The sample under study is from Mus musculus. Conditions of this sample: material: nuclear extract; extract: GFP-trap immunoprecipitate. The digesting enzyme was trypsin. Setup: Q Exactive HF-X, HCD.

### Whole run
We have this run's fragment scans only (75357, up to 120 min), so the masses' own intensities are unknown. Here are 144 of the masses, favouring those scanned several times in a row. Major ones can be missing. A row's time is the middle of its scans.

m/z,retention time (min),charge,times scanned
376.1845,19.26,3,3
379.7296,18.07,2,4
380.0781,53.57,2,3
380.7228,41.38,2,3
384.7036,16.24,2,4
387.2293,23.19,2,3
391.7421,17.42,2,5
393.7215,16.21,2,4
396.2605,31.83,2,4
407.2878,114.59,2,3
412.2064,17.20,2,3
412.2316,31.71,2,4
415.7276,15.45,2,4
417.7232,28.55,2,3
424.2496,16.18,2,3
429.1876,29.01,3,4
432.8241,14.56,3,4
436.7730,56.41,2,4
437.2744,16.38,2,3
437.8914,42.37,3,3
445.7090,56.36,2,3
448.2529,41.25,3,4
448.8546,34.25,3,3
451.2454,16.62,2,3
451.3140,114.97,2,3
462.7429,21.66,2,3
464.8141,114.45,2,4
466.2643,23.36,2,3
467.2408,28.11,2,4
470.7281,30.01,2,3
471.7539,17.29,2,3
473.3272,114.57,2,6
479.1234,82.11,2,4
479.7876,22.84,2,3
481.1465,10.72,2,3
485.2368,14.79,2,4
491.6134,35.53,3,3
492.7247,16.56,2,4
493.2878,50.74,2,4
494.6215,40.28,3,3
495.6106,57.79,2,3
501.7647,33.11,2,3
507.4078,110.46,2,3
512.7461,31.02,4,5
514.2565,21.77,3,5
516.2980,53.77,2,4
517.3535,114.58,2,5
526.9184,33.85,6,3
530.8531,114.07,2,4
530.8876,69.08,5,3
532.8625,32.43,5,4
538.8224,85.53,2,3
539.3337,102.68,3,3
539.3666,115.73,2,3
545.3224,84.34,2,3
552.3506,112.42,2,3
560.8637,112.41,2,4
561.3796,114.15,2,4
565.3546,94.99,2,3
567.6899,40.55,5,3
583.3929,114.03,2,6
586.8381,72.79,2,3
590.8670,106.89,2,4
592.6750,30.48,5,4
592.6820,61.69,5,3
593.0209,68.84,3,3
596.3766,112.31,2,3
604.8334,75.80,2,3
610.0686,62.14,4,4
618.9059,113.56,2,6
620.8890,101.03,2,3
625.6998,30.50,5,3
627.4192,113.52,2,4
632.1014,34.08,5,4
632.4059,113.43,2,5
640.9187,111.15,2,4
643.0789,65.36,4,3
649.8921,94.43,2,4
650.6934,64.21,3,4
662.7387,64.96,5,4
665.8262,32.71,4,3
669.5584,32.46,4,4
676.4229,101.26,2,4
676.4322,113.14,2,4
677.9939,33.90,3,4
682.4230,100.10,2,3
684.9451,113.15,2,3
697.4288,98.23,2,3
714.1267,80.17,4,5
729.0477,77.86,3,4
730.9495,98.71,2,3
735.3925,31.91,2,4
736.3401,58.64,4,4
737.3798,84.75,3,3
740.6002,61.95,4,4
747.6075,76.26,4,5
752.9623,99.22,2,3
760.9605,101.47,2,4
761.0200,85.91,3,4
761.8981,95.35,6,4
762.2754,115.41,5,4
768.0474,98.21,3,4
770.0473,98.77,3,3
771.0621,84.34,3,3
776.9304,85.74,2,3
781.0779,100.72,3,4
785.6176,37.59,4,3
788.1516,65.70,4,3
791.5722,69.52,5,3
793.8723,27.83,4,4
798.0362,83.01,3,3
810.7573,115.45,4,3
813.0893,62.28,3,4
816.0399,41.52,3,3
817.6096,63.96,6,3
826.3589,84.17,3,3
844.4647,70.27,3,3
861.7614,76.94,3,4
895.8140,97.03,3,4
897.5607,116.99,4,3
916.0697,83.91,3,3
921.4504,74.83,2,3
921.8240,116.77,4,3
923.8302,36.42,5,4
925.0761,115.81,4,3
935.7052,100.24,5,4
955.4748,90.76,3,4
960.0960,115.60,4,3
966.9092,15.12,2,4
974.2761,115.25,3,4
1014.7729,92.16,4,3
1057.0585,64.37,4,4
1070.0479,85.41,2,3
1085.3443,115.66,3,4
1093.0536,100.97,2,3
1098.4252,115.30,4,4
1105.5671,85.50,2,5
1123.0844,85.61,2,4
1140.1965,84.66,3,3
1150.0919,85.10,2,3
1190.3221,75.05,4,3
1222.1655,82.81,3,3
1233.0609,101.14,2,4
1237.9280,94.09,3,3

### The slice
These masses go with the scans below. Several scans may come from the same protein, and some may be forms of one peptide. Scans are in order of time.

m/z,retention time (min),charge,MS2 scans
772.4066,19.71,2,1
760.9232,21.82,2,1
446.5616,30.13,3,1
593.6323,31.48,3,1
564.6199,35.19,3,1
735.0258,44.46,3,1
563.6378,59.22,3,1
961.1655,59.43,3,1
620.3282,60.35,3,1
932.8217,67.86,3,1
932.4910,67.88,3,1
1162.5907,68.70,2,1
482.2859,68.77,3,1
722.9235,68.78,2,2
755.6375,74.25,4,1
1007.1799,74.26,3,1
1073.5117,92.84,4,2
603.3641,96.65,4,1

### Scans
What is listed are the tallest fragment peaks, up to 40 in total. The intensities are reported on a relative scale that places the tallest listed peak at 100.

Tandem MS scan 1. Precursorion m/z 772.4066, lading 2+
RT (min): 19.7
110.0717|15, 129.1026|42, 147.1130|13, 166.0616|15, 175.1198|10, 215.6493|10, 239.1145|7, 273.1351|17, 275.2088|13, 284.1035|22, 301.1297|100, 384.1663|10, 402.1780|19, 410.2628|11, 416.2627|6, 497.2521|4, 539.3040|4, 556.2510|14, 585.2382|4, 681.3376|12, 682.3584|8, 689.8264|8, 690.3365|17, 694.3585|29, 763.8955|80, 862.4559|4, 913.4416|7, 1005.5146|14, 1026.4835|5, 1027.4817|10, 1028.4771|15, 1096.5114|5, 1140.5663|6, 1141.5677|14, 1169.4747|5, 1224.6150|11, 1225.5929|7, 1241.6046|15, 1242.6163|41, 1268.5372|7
Assignment: RPREPPEHELQR
ID confidence: near certain, 99%
Protein: Retinitis pigmentosa 9 protein homolog (rp9, P97762)
Assigned peaks:
763.8955 parent-NH3++
694.3585 y11++
110.0717 imm(H)
1005.5146 y8
1224.6150 b10-NH3
410.2628 b3
175.1198 y1
682.3584 y5
416.2627 y3
539.3040 b4
862.4559 b7

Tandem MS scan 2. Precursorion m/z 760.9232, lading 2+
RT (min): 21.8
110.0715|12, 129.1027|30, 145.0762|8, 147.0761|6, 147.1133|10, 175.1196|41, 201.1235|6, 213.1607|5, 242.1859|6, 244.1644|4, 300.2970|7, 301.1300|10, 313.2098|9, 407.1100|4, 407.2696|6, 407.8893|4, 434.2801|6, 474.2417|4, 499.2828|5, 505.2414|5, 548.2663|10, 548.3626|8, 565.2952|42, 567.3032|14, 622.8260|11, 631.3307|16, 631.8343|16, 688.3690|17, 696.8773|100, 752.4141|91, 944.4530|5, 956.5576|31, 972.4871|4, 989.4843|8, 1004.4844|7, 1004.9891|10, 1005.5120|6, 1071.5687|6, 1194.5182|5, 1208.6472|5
Assignment: RRHDAQQLQQLK
ID confidence: near certain, 99%
Protein: Retinitis pigmentosa 9 protein homolog (rp9, P97762)
Assigned peaks:
752.4141 parent-NH3++
565.2952 b4
956.5576 y8
129.1027 y1-H2O
631.8343 b10++ isotope
631.3307 b10++
567.3032 b9++
110.0715 imm(H)
622.8260 b10-NH3++
147.1133 y1
548.2663 b4-NH3
313.2098 b2
242.1859 y2-H2O
1071.5687 y9
1208.6472 y10
499.2828 y4-NH3

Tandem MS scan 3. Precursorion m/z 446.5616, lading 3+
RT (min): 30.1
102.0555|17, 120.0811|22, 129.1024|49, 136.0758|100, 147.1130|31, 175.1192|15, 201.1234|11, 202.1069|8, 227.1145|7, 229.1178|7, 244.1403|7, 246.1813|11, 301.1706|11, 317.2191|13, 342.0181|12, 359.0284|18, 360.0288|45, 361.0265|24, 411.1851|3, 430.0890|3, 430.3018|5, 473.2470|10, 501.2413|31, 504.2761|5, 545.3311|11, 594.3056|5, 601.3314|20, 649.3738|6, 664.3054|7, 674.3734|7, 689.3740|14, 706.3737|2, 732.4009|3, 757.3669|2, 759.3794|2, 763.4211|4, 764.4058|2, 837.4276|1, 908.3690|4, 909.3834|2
Assignment: SRQEYEDIAVK
ID confidence: near certain, 99%
Protein: UDP-N-acetylglucosamine--peptide N-acetylglucosaminyltransferase 110 kDa subunit (Ogt, Q8CGY8)
Assigned peaks:
136.0758 imm(Y)
129.1024 y1-H2O
501.2413 b4
147.1130 y1
102.0555 imm(E)
317.2191 y3
545.3311 y5
201.1234 DI-CO internal
246.1813 y2
473.2470 a4
229.1178 DI internal
674.3734 y6
664.3054 b5
227.1145 b2-NH3
244.1403 b2
430.3018 y4
908.3690 b7
837.4276 y7

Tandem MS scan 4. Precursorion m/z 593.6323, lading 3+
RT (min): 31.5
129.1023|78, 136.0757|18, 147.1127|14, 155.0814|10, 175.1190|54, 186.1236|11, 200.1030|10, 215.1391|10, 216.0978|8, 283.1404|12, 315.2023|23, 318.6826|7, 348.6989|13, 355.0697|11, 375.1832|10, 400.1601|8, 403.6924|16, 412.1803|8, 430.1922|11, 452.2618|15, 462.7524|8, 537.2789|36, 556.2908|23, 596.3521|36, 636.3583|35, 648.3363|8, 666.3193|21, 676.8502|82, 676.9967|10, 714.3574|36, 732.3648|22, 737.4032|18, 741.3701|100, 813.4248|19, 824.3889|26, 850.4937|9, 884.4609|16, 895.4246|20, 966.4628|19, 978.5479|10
Assignment: RGPPEETGAAVFDHPAK
ID confidence: near certain, 99%
Protein: Cyclin-T1 (Ccnt1, Q9QWV9)
Assigned peaks:
129.1023 y1-H2O
714.3574 y6
537.2789 b5
824.3889 b8
315.2023 y3
666.3193 b6
895.4246 b9
813.4248 y7
966.4628 b10
403.6924 b8-H2O++
884.4609 y8
452.2618 y4
147.1127 y1
375.1832 b7-H2O++
200.1030 GAA internal
400.1601 FDH internal

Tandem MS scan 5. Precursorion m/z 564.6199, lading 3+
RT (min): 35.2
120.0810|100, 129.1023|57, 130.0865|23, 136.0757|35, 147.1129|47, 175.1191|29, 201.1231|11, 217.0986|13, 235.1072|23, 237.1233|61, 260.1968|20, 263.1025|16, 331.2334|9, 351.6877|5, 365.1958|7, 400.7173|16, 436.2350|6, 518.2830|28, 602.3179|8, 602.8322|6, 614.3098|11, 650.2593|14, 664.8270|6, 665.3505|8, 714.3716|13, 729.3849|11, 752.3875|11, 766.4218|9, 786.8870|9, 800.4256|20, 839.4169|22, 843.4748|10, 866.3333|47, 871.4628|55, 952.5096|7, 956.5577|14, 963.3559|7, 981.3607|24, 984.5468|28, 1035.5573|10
Assignment: TYSLSSTLSSSSSTRK
ID confidence: very likely, 90%
Protein: Cyclin-T1 (Ccnt1, Q9QWV9)
Assigned peaks:
237.1233 a2
129.1023 y1-H2O
147.1129 y1
136.0757 imm(Y)
518.2830 y10-H2O++
130.0865 y1-NH3
839.4169 y8
714.3716 y14++
614.3098 y12++
752.3875 y7
1035.5573 y10-H2O
786.8870 y15-H2O++
665.3505 y6
952.5096 y9

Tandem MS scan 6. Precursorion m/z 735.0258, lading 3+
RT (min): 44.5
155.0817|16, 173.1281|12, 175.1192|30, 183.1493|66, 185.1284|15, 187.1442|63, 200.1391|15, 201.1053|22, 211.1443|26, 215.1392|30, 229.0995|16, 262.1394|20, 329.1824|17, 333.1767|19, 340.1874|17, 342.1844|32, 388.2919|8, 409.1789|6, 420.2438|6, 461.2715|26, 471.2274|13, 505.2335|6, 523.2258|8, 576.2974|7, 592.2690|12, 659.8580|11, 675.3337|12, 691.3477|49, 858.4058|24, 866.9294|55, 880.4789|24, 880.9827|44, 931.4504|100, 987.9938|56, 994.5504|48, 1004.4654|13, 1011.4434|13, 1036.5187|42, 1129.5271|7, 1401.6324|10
Assignment: MPIESSENPERPFLDKADK
ID confidence: very likely, 90%
Protein: Cyclin-T1 (Ccnt1, Q9QWV9)
Assigned peaks:
931.4504 y16++
183.1493 PI-CO internal
987.9938 y17++
866.9294 y15++
691.3477 y18+++
1036.5187 y18++
342.1844 b3
211.1443 PI internal
461.2715 y4
201.1053 a2
262.1394 y2
333.1767 y3
340.1874 PIE internal
229.0995 b2
200.1391 KA internal
471.2274 b4
576.2974 y5

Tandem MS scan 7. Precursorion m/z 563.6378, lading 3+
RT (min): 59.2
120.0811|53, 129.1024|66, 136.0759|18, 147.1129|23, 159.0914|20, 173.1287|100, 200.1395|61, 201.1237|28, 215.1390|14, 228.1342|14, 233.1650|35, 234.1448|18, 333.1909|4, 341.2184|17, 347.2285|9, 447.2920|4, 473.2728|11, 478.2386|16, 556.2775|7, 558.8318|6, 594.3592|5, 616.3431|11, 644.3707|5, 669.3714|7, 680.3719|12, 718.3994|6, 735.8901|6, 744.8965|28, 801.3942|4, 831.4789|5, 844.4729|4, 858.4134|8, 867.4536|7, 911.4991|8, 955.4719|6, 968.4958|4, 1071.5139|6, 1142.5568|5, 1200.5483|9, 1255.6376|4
Assignment: SLEQDALRAQMVLSK
ID confidence: near certain, 99%
Protein: Protein scribble homolog (Scrib, Q80U72)
Assigned peaks:
173.1287 a2
129.1024 y1-H2O
744.8965 y13++
201.1237 b2
147.1129 y1
234.1448 y2
215.1390 y4-NH3++
680.3719 y12++
616.3431 y11++
347.2285 y3
735.8901 y13-H2O++
558.8318 y10++

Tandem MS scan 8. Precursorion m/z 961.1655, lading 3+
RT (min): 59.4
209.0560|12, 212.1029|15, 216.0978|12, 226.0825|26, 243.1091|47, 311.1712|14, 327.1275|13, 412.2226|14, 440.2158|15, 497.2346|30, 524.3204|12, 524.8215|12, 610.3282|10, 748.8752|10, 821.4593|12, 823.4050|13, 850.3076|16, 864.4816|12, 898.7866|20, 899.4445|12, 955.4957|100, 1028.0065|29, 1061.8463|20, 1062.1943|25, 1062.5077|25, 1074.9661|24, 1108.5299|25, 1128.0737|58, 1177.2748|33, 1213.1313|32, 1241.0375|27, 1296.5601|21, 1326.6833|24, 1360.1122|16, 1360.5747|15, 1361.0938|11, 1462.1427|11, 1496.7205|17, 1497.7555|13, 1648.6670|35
Assignment: QTGGLGISIAGGKGSTPYKGDDEGIFISR
ID confidence: very likely, 90%
Protein: Protein scribble homolog (Scrib, Q80U72)
Assigned peaks:
955.4957 parent-NH3+++
1128.0737 y22++
1213.1313 y24++
497.2346 b6-NH3
1028.0065 y20++
1108.5299 y10
1326.6833 y27++
1496.7205 y13
440.2158 b5-NH3
212.1029 b2-H2O
327.1275 b4-NH3
821.4593 y7
216.0978 TGG internal
610.3282 b7-NH3
748.8752 y13++

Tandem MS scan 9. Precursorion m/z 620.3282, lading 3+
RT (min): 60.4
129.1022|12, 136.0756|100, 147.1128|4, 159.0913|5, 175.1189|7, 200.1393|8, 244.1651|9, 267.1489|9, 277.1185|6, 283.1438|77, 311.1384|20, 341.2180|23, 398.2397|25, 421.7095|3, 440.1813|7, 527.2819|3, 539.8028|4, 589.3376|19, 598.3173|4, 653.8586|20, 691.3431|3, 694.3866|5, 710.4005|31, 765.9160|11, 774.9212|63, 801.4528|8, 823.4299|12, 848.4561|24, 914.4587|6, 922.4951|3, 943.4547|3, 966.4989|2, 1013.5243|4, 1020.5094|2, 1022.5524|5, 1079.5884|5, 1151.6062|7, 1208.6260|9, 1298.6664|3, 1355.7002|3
Assignment: YFELEVRVPQAEGPPK
ID confidence: near certain, 99%
Protein: Protein scribble homolog (Scrib, Q80U72)
Assigned peaks:
136.0756 imm(Y)
283.1438 a2
774.9212 y14++
710.4005 y13++
398.2397 y4
848.4561 y15++
341.2180 y3
311.1384 b2
653.8586 y12++
589.3376 y11++
129.1022 y1-H2O
823.4299 y8
765.9160 y14-H2O++
244.1651 y2
440.1813 b3
277.1185 FE internal
147.1128 y1
598.3173 y6
539.8028 y10++
527.2819 y5
922.4951 y9

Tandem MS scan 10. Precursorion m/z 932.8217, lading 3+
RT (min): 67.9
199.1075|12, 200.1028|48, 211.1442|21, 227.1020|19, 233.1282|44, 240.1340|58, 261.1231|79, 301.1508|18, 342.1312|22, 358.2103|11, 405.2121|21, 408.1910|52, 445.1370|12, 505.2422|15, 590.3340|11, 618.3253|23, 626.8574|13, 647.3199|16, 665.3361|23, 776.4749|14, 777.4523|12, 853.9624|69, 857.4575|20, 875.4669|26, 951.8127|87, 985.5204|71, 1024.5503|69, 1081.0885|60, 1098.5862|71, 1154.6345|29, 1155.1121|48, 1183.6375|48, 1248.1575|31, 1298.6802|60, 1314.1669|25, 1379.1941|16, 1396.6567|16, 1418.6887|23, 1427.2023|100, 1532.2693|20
Assignment: AQTEGINISEEALNHLGEIGTKTTLR with an M+1 precursor
ID confidence: toss-up, 60%
Protein: RuvB-like 1 (Ruvbl1, P60122), if the peptide is right
Assigned peaks:
1098.5862 y20++
1298.6802 y24++
200.1028 b2
1183.6375 y22++
1248.1575 y23++
301.1508 b3

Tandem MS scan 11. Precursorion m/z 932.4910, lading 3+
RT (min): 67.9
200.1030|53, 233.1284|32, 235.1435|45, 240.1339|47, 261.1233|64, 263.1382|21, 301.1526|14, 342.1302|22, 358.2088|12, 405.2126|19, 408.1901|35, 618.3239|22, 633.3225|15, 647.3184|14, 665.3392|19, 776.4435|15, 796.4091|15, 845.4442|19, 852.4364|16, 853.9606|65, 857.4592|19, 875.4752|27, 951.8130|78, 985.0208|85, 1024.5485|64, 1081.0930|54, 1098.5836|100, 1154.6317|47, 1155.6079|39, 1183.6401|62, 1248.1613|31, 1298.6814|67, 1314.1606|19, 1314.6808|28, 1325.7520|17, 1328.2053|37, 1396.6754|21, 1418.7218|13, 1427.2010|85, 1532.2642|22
Assignment: AQTEGINISEEALNHLGEIGTKTTLR
ID confidence: toss-up, 60%
Protein: RuvB-like 1 (Ruvbl1, P60122), if the peptide is right
Assigned peaks:
1098.5836 y20++
985.0208 y18++
1298.6814 y24++
1183.6401 y22++
200.1030 b2
1248.1613 y23++
1325.7520 y12
301.1526 b3

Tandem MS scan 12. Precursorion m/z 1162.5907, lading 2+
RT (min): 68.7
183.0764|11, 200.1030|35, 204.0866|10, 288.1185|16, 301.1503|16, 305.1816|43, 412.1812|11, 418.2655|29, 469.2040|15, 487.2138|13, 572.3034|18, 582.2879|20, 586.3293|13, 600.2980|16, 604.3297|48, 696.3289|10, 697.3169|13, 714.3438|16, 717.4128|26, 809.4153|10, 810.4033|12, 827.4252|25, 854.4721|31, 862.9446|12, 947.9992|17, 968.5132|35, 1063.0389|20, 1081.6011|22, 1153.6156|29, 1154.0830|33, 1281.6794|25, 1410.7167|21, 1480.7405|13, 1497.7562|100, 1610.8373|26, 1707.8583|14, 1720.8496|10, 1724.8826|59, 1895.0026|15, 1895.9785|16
Assignment: AQTEGINISEEALNHLGEIGTK
ID confidence: near certain, 99%
Protein: RuvB-like 1 (Ruvbl1, P60122)
Assigned peaks:
1497.7562 y14
1724.8826 y16
604.3297 y6
305.1816 y3
200.1030 b2
968.5132 y9
1154.0830 parent-NH3++
854.4721 y8
418.2655 y4
717.4128 y7
1610.8373 y15
827.4252 b8
1281.6794 y12
1081.6011 y10
1410.7167 y13
1063.0389 y20++
582.2879 b6-H2O
572.3034 a6
947.9992 y18++
714.3438 b7
288.1185 TEG internal
600.2980 b6
301.1503 b3
469.2040 b5-H2O
1707.8583 y16-NH3
487.2138 b5
697.3169 b7-NH3
810.4033 b8-NH3
862.9446 y16++
183.0764 b2-NH3
412.1812 b4-H2O
696.3289 b7-H2O
809.4153 b8-H2O
1720.8496 b16

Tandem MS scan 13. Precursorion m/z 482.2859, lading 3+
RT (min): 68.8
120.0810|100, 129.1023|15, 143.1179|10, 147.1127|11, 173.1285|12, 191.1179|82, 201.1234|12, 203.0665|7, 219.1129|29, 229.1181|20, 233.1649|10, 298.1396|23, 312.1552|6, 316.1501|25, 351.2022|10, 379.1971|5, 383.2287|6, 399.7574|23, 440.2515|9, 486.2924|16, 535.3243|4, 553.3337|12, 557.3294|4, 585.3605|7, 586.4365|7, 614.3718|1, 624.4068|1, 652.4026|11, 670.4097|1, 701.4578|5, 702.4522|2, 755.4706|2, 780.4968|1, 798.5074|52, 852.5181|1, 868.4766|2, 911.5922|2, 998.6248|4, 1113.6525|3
Assignment: AFLDSLPDVKIVK
ID confidence: near certain, 99%
Protein: UDP-N-acetylglucosamine--peptide N-acetylglucosaminyltransferase 110 kDa subunit (Ogt, Q8CGY8)
Assigned peaks:
120.0810 imm(F)
191.1179 a2
798.5074 y7
219.1129 b2
316.1501 LDS internal
399.7574 y7++
298.1396 LDS-H2O internal
229.1181 LD internal
129.1023 y1-H2O
173.1285 SL-CO internal
201.1234 SL internal
553.3337 PDVKI internal
147.1127 y1
652.4026 PDVKIV internal
440.2515 PDVK internal
203.0665 DS internal
312.1552 PDV internal
701.4578 y6
998.6248 y9
557.3294 y10++
1113.6525 y10
911.5922 y8
780.4968 y7-H2O

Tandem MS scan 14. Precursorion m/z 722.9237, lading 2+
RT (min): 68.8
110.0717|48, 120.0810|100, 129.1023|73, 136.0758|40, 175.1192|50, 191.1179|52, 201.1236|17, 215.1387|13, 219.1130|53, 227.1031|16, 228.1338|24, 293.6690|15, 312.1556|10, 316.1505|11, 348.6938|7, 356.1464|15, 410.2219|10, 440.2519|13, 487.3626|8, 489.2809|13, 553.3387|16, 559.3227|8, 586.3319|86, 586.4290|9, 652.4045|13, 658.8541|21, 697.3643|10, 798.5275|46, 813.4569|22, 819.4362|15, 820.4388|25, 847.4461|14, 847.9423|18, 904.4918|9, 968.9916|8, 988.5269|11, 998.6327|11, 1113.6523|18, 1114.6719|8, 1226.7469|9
The same neutral mass as scan 13, at another charge and at about the same time. Recurring here: scan 13's b2, y9 and y10.
Assignment: AFLDSLPDVKIVK
ID confidence: very likely, 90%
Protein: UDP-N-acetylglucosamine--peptide N-acetylglucosaminyltransferase 110 kDa subunit (Ogt, Q8CGY8)
Assigned peaks:
120.0810 imm(F)
129.1023 y1-H2O
219.1130 b2
191.1179 a2
1113.6523 y10
553.3387 PDVKI internal
652.4045 PDVKIV internal
440.2519 PDVK internal
998.6327 y9
316.1505 LDS internal
312.1556 PDV internal
586.4290 y5
1226.7469 y11
487.3626 y4

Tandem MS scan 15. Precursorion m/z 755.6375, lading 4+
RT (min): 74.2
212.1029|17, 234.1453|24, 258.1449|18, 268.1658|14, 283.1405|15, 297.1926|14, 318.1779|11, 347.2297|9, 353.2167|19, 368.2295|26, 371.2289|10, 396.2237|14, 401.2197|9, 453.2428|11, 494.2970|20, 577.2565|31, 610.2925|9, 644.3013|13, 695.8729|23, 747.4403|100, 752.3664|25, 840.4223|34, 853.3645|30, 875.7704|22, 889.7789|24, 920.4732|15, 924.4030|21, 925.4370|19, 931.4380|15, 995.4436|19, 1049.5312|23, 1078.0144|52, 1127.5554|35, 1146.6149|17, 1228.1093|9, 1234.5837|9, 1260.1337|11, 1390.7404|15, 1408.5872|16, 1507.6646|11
Assignment: AGGPLGLSIVGGSDHSSHPFGVQDPGVFISK
ID confidence: very likely, 90%
Protein: Protein scribble homolog (Scrib, Q80U72)
Assigned peaks:
747.4403 y7
1078.0144 y21++
1127.5554 y22++
368.2295 a5
234.1453 y2
695.8729 y13++
494.2970 y4
258.1449 GLS internal
1146.6149 y11
212.1029 GGP internal
1390.7404 y13
283.1405 b4
268.1658 GPL internal
396.2237 b5
644.3013 PFGVQD internal
453.2428 b6
371.2289 LGLS internal
347.2297 y3
401.2197 PFGV internal

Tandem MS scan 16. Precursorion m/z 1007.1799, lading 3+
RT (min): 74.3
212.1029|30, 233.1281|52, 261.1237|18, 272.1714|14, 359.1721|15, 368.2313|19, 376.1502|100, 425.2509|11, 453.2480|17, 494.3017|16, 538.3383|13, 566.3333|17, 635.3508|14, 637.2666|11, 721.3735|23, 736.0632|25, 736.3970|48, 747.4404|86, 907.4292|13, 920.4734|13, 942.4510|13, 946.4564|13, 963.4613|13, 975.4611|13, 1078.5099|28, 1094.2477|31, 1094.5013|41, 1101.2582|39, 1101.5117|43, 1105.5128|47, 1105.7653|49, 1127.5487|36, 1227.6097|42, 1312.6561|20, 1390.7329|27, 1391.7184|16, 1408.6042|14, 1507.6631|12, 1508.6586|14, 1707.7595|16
The same neutral mass as scan 15, in a different charge state and at about the same time. The peaks in common include scan 15's b6, y4, y7, y13 and y22++.
Assignment: AGGPLGLSIVGGSDHSSHPFGVQDPGVFISK
ID confidence: toss-up, 60%
Protein: Protein scribble homolog (Scrib, Q80U72), if the peptide is right
Assigned peaks:
747.4404 y7
1227.6097 y24++
1127.5487 y22++
212.1029 GGP internal
1390.7329 y13
1312.6561 y26++
453.2480 b6
566.3333 b7
494.3017 y4
635.3508 b8-H2O
538.3383 a7
425.2509 a6

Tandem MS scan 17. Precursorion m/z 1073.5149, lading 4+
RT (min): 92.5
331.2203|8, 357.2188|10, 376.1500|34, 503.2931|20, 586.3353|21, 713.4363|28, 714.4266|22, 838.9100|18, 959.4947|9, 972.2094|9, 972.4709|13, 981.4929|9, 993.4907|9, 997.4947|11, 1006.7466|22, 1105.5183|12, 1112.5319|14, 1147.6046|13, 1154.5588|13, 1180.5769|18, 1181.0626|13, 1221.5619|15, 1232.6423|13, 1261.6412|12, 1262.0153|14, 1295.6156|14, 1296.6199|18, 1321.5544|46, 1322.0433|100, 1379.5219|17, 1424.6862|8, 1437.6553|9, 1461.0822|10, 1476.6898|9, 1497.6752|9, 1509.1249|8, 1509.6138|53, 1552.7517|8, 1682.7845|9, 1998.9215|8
Assignment: [Gln->pyro-Glu]-QYTMELERLYLQMWEHYAAGNKPDHMIKPVEVTESA
ID confidence: toss-up, 60%
Protein: UDP-N-acetylglucosamine--peptide N-acetylglucosaminyltransferase 110 kDa subunit (Ogt, Q8CGY8), if the peptide is right
Assigned peaks:
376.1500 b3
1295.6156 b32+++
997.4947 y19++
1682.7845 b13
959.4947 y9
1552.7517 y14

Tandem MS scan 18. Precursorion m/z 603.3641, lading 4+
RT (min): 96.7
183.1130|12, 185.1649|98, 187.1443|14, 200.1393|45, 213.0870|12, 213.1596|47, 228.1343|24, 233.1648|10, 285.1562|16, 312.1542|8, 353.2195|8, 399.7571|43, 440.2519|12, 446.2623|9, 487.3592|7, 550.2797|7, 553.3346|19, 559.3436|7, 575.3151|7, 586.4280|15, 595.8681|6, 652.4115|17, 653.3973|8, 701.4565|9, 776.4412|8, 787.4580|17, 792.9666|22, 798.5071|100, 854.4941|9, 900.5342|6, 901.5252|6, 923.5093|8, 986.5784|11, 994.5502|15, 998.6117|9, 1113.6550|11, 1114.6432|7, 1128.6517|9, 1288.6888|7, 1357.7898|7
Relative to scan 13, the neutral mass is about 965.59 Da heavier. The peaks in common include that scan's y6, y7, y7++ and y10.
Assignment: IVLNGIDLKAFLDSLPDVKIVK
ID confidence: very likely, 90%
Protein: UDP-N-acetylglucosamine--peptide N-acetylglucosaminyltransferase 110 kDa subunit (Ogt, Q8CGY8)
Assigned peaks:
798.5071 y7
185.1649 a2
213.1596 b2
200.1393 KA internal
399.7571 y7++
228.1343 LN internal
553.3346 PDVKI internal
285.1562 LNG internal
586.4280 y5
213.0870 PD internal
440.2519 PDVK internal
1113.6550 y10
701.4565 y6
312.1542 PDV internal
487.3592 y4

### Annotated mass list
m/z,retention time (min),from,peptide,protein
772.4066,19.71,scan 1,RPREPPEHELQR,rp9
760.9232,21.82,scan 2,RRHDAQQLQQLK,rp9
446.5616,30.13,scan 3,SRQEYEDIAVK,Ogt
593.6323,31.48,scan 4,RGPPEETGAAVFDHPAK,Ccnt1
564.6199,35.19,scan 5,TYSLSSTLSSSSSTRK,Ccnt1
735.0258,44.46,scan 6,MPIESSENPERPFLDKADK,Ccnt1
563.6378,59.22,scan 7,SLEQDALRAQMVLSK,Scrib
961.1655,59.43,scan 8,QTGGLGISIAGGKGSTPYKGDDEGIFISR,Scrib
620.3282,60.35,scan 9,YFELEVRVPQAEGPPK,Scrib
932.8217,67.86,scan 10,AQTEGINISEEALNHLGEIGTKTTLR with an M+1 precursor (uncertain),"Ruvbl1, if the peptide is right"
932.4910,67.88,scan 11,AQTEGINISEEALNHLGEIGTKTTLR (uncertain),"Ruvbl1, if the peptide is right"
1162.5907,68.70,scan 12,AQTEGINISEEALNHLGEIGTK,Ruvbl1
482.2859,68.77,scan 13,AFLDSLPDVKIVK,Ogt
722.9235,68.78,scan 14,AFLDSLPDVKIVK,Ogt
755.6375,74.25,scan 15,AGGPLGLSIVGGSDHSSHPFGVQDPGVFISK,Scrib
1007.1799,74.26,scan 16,AGGPLGLSIVGGSDHSSHPFGVQDPGVFISK (uncertain),"Scrib, if the peptide is right"
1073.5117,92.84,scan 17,[Gln->pyro-Glu]-QYTMELERLYLQMWEHYAAGNKPDHMIKPVEVTESA (uncertain),"Ogt, if the peptide is right"
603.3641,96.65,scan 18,IVLNGIDLKAFLDSLPDVKIVK,Ogt

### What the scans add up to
- Scans 1 and 2: 2 peptides of Retinitis pigmentosa 9 protein homolog (rp9, P97762). These scans cover residues 9-20 and 27-38 of its 213 residues.
- Scans 3, 13, 14 and 18: 3 peptides of UDP-N-acetylglucosamine--peptide N-acetylglucosaminyltransferase 110 kDa subunit (Ogt, Q8CGY8). These scans cover residues 734-755 and 972-982 of its 1046 residues. Scan 17 may belong here too.
- Scans 4, 5 and 6: 3 peptides of Cyclin-T1 (Ccnt1, Q9QWV9). These scans cover residues 438-456 and 557-589 of its 724 residues.
- Scans 7, 8, 9 and 15: 4 peptides of Protein scribble homolog (Scrib, Q80U72). These scans cover residues 720-748, 996-1026, 1371-1386 and 1518-1532 of its 1665 residues. Scan 16 may belong here too.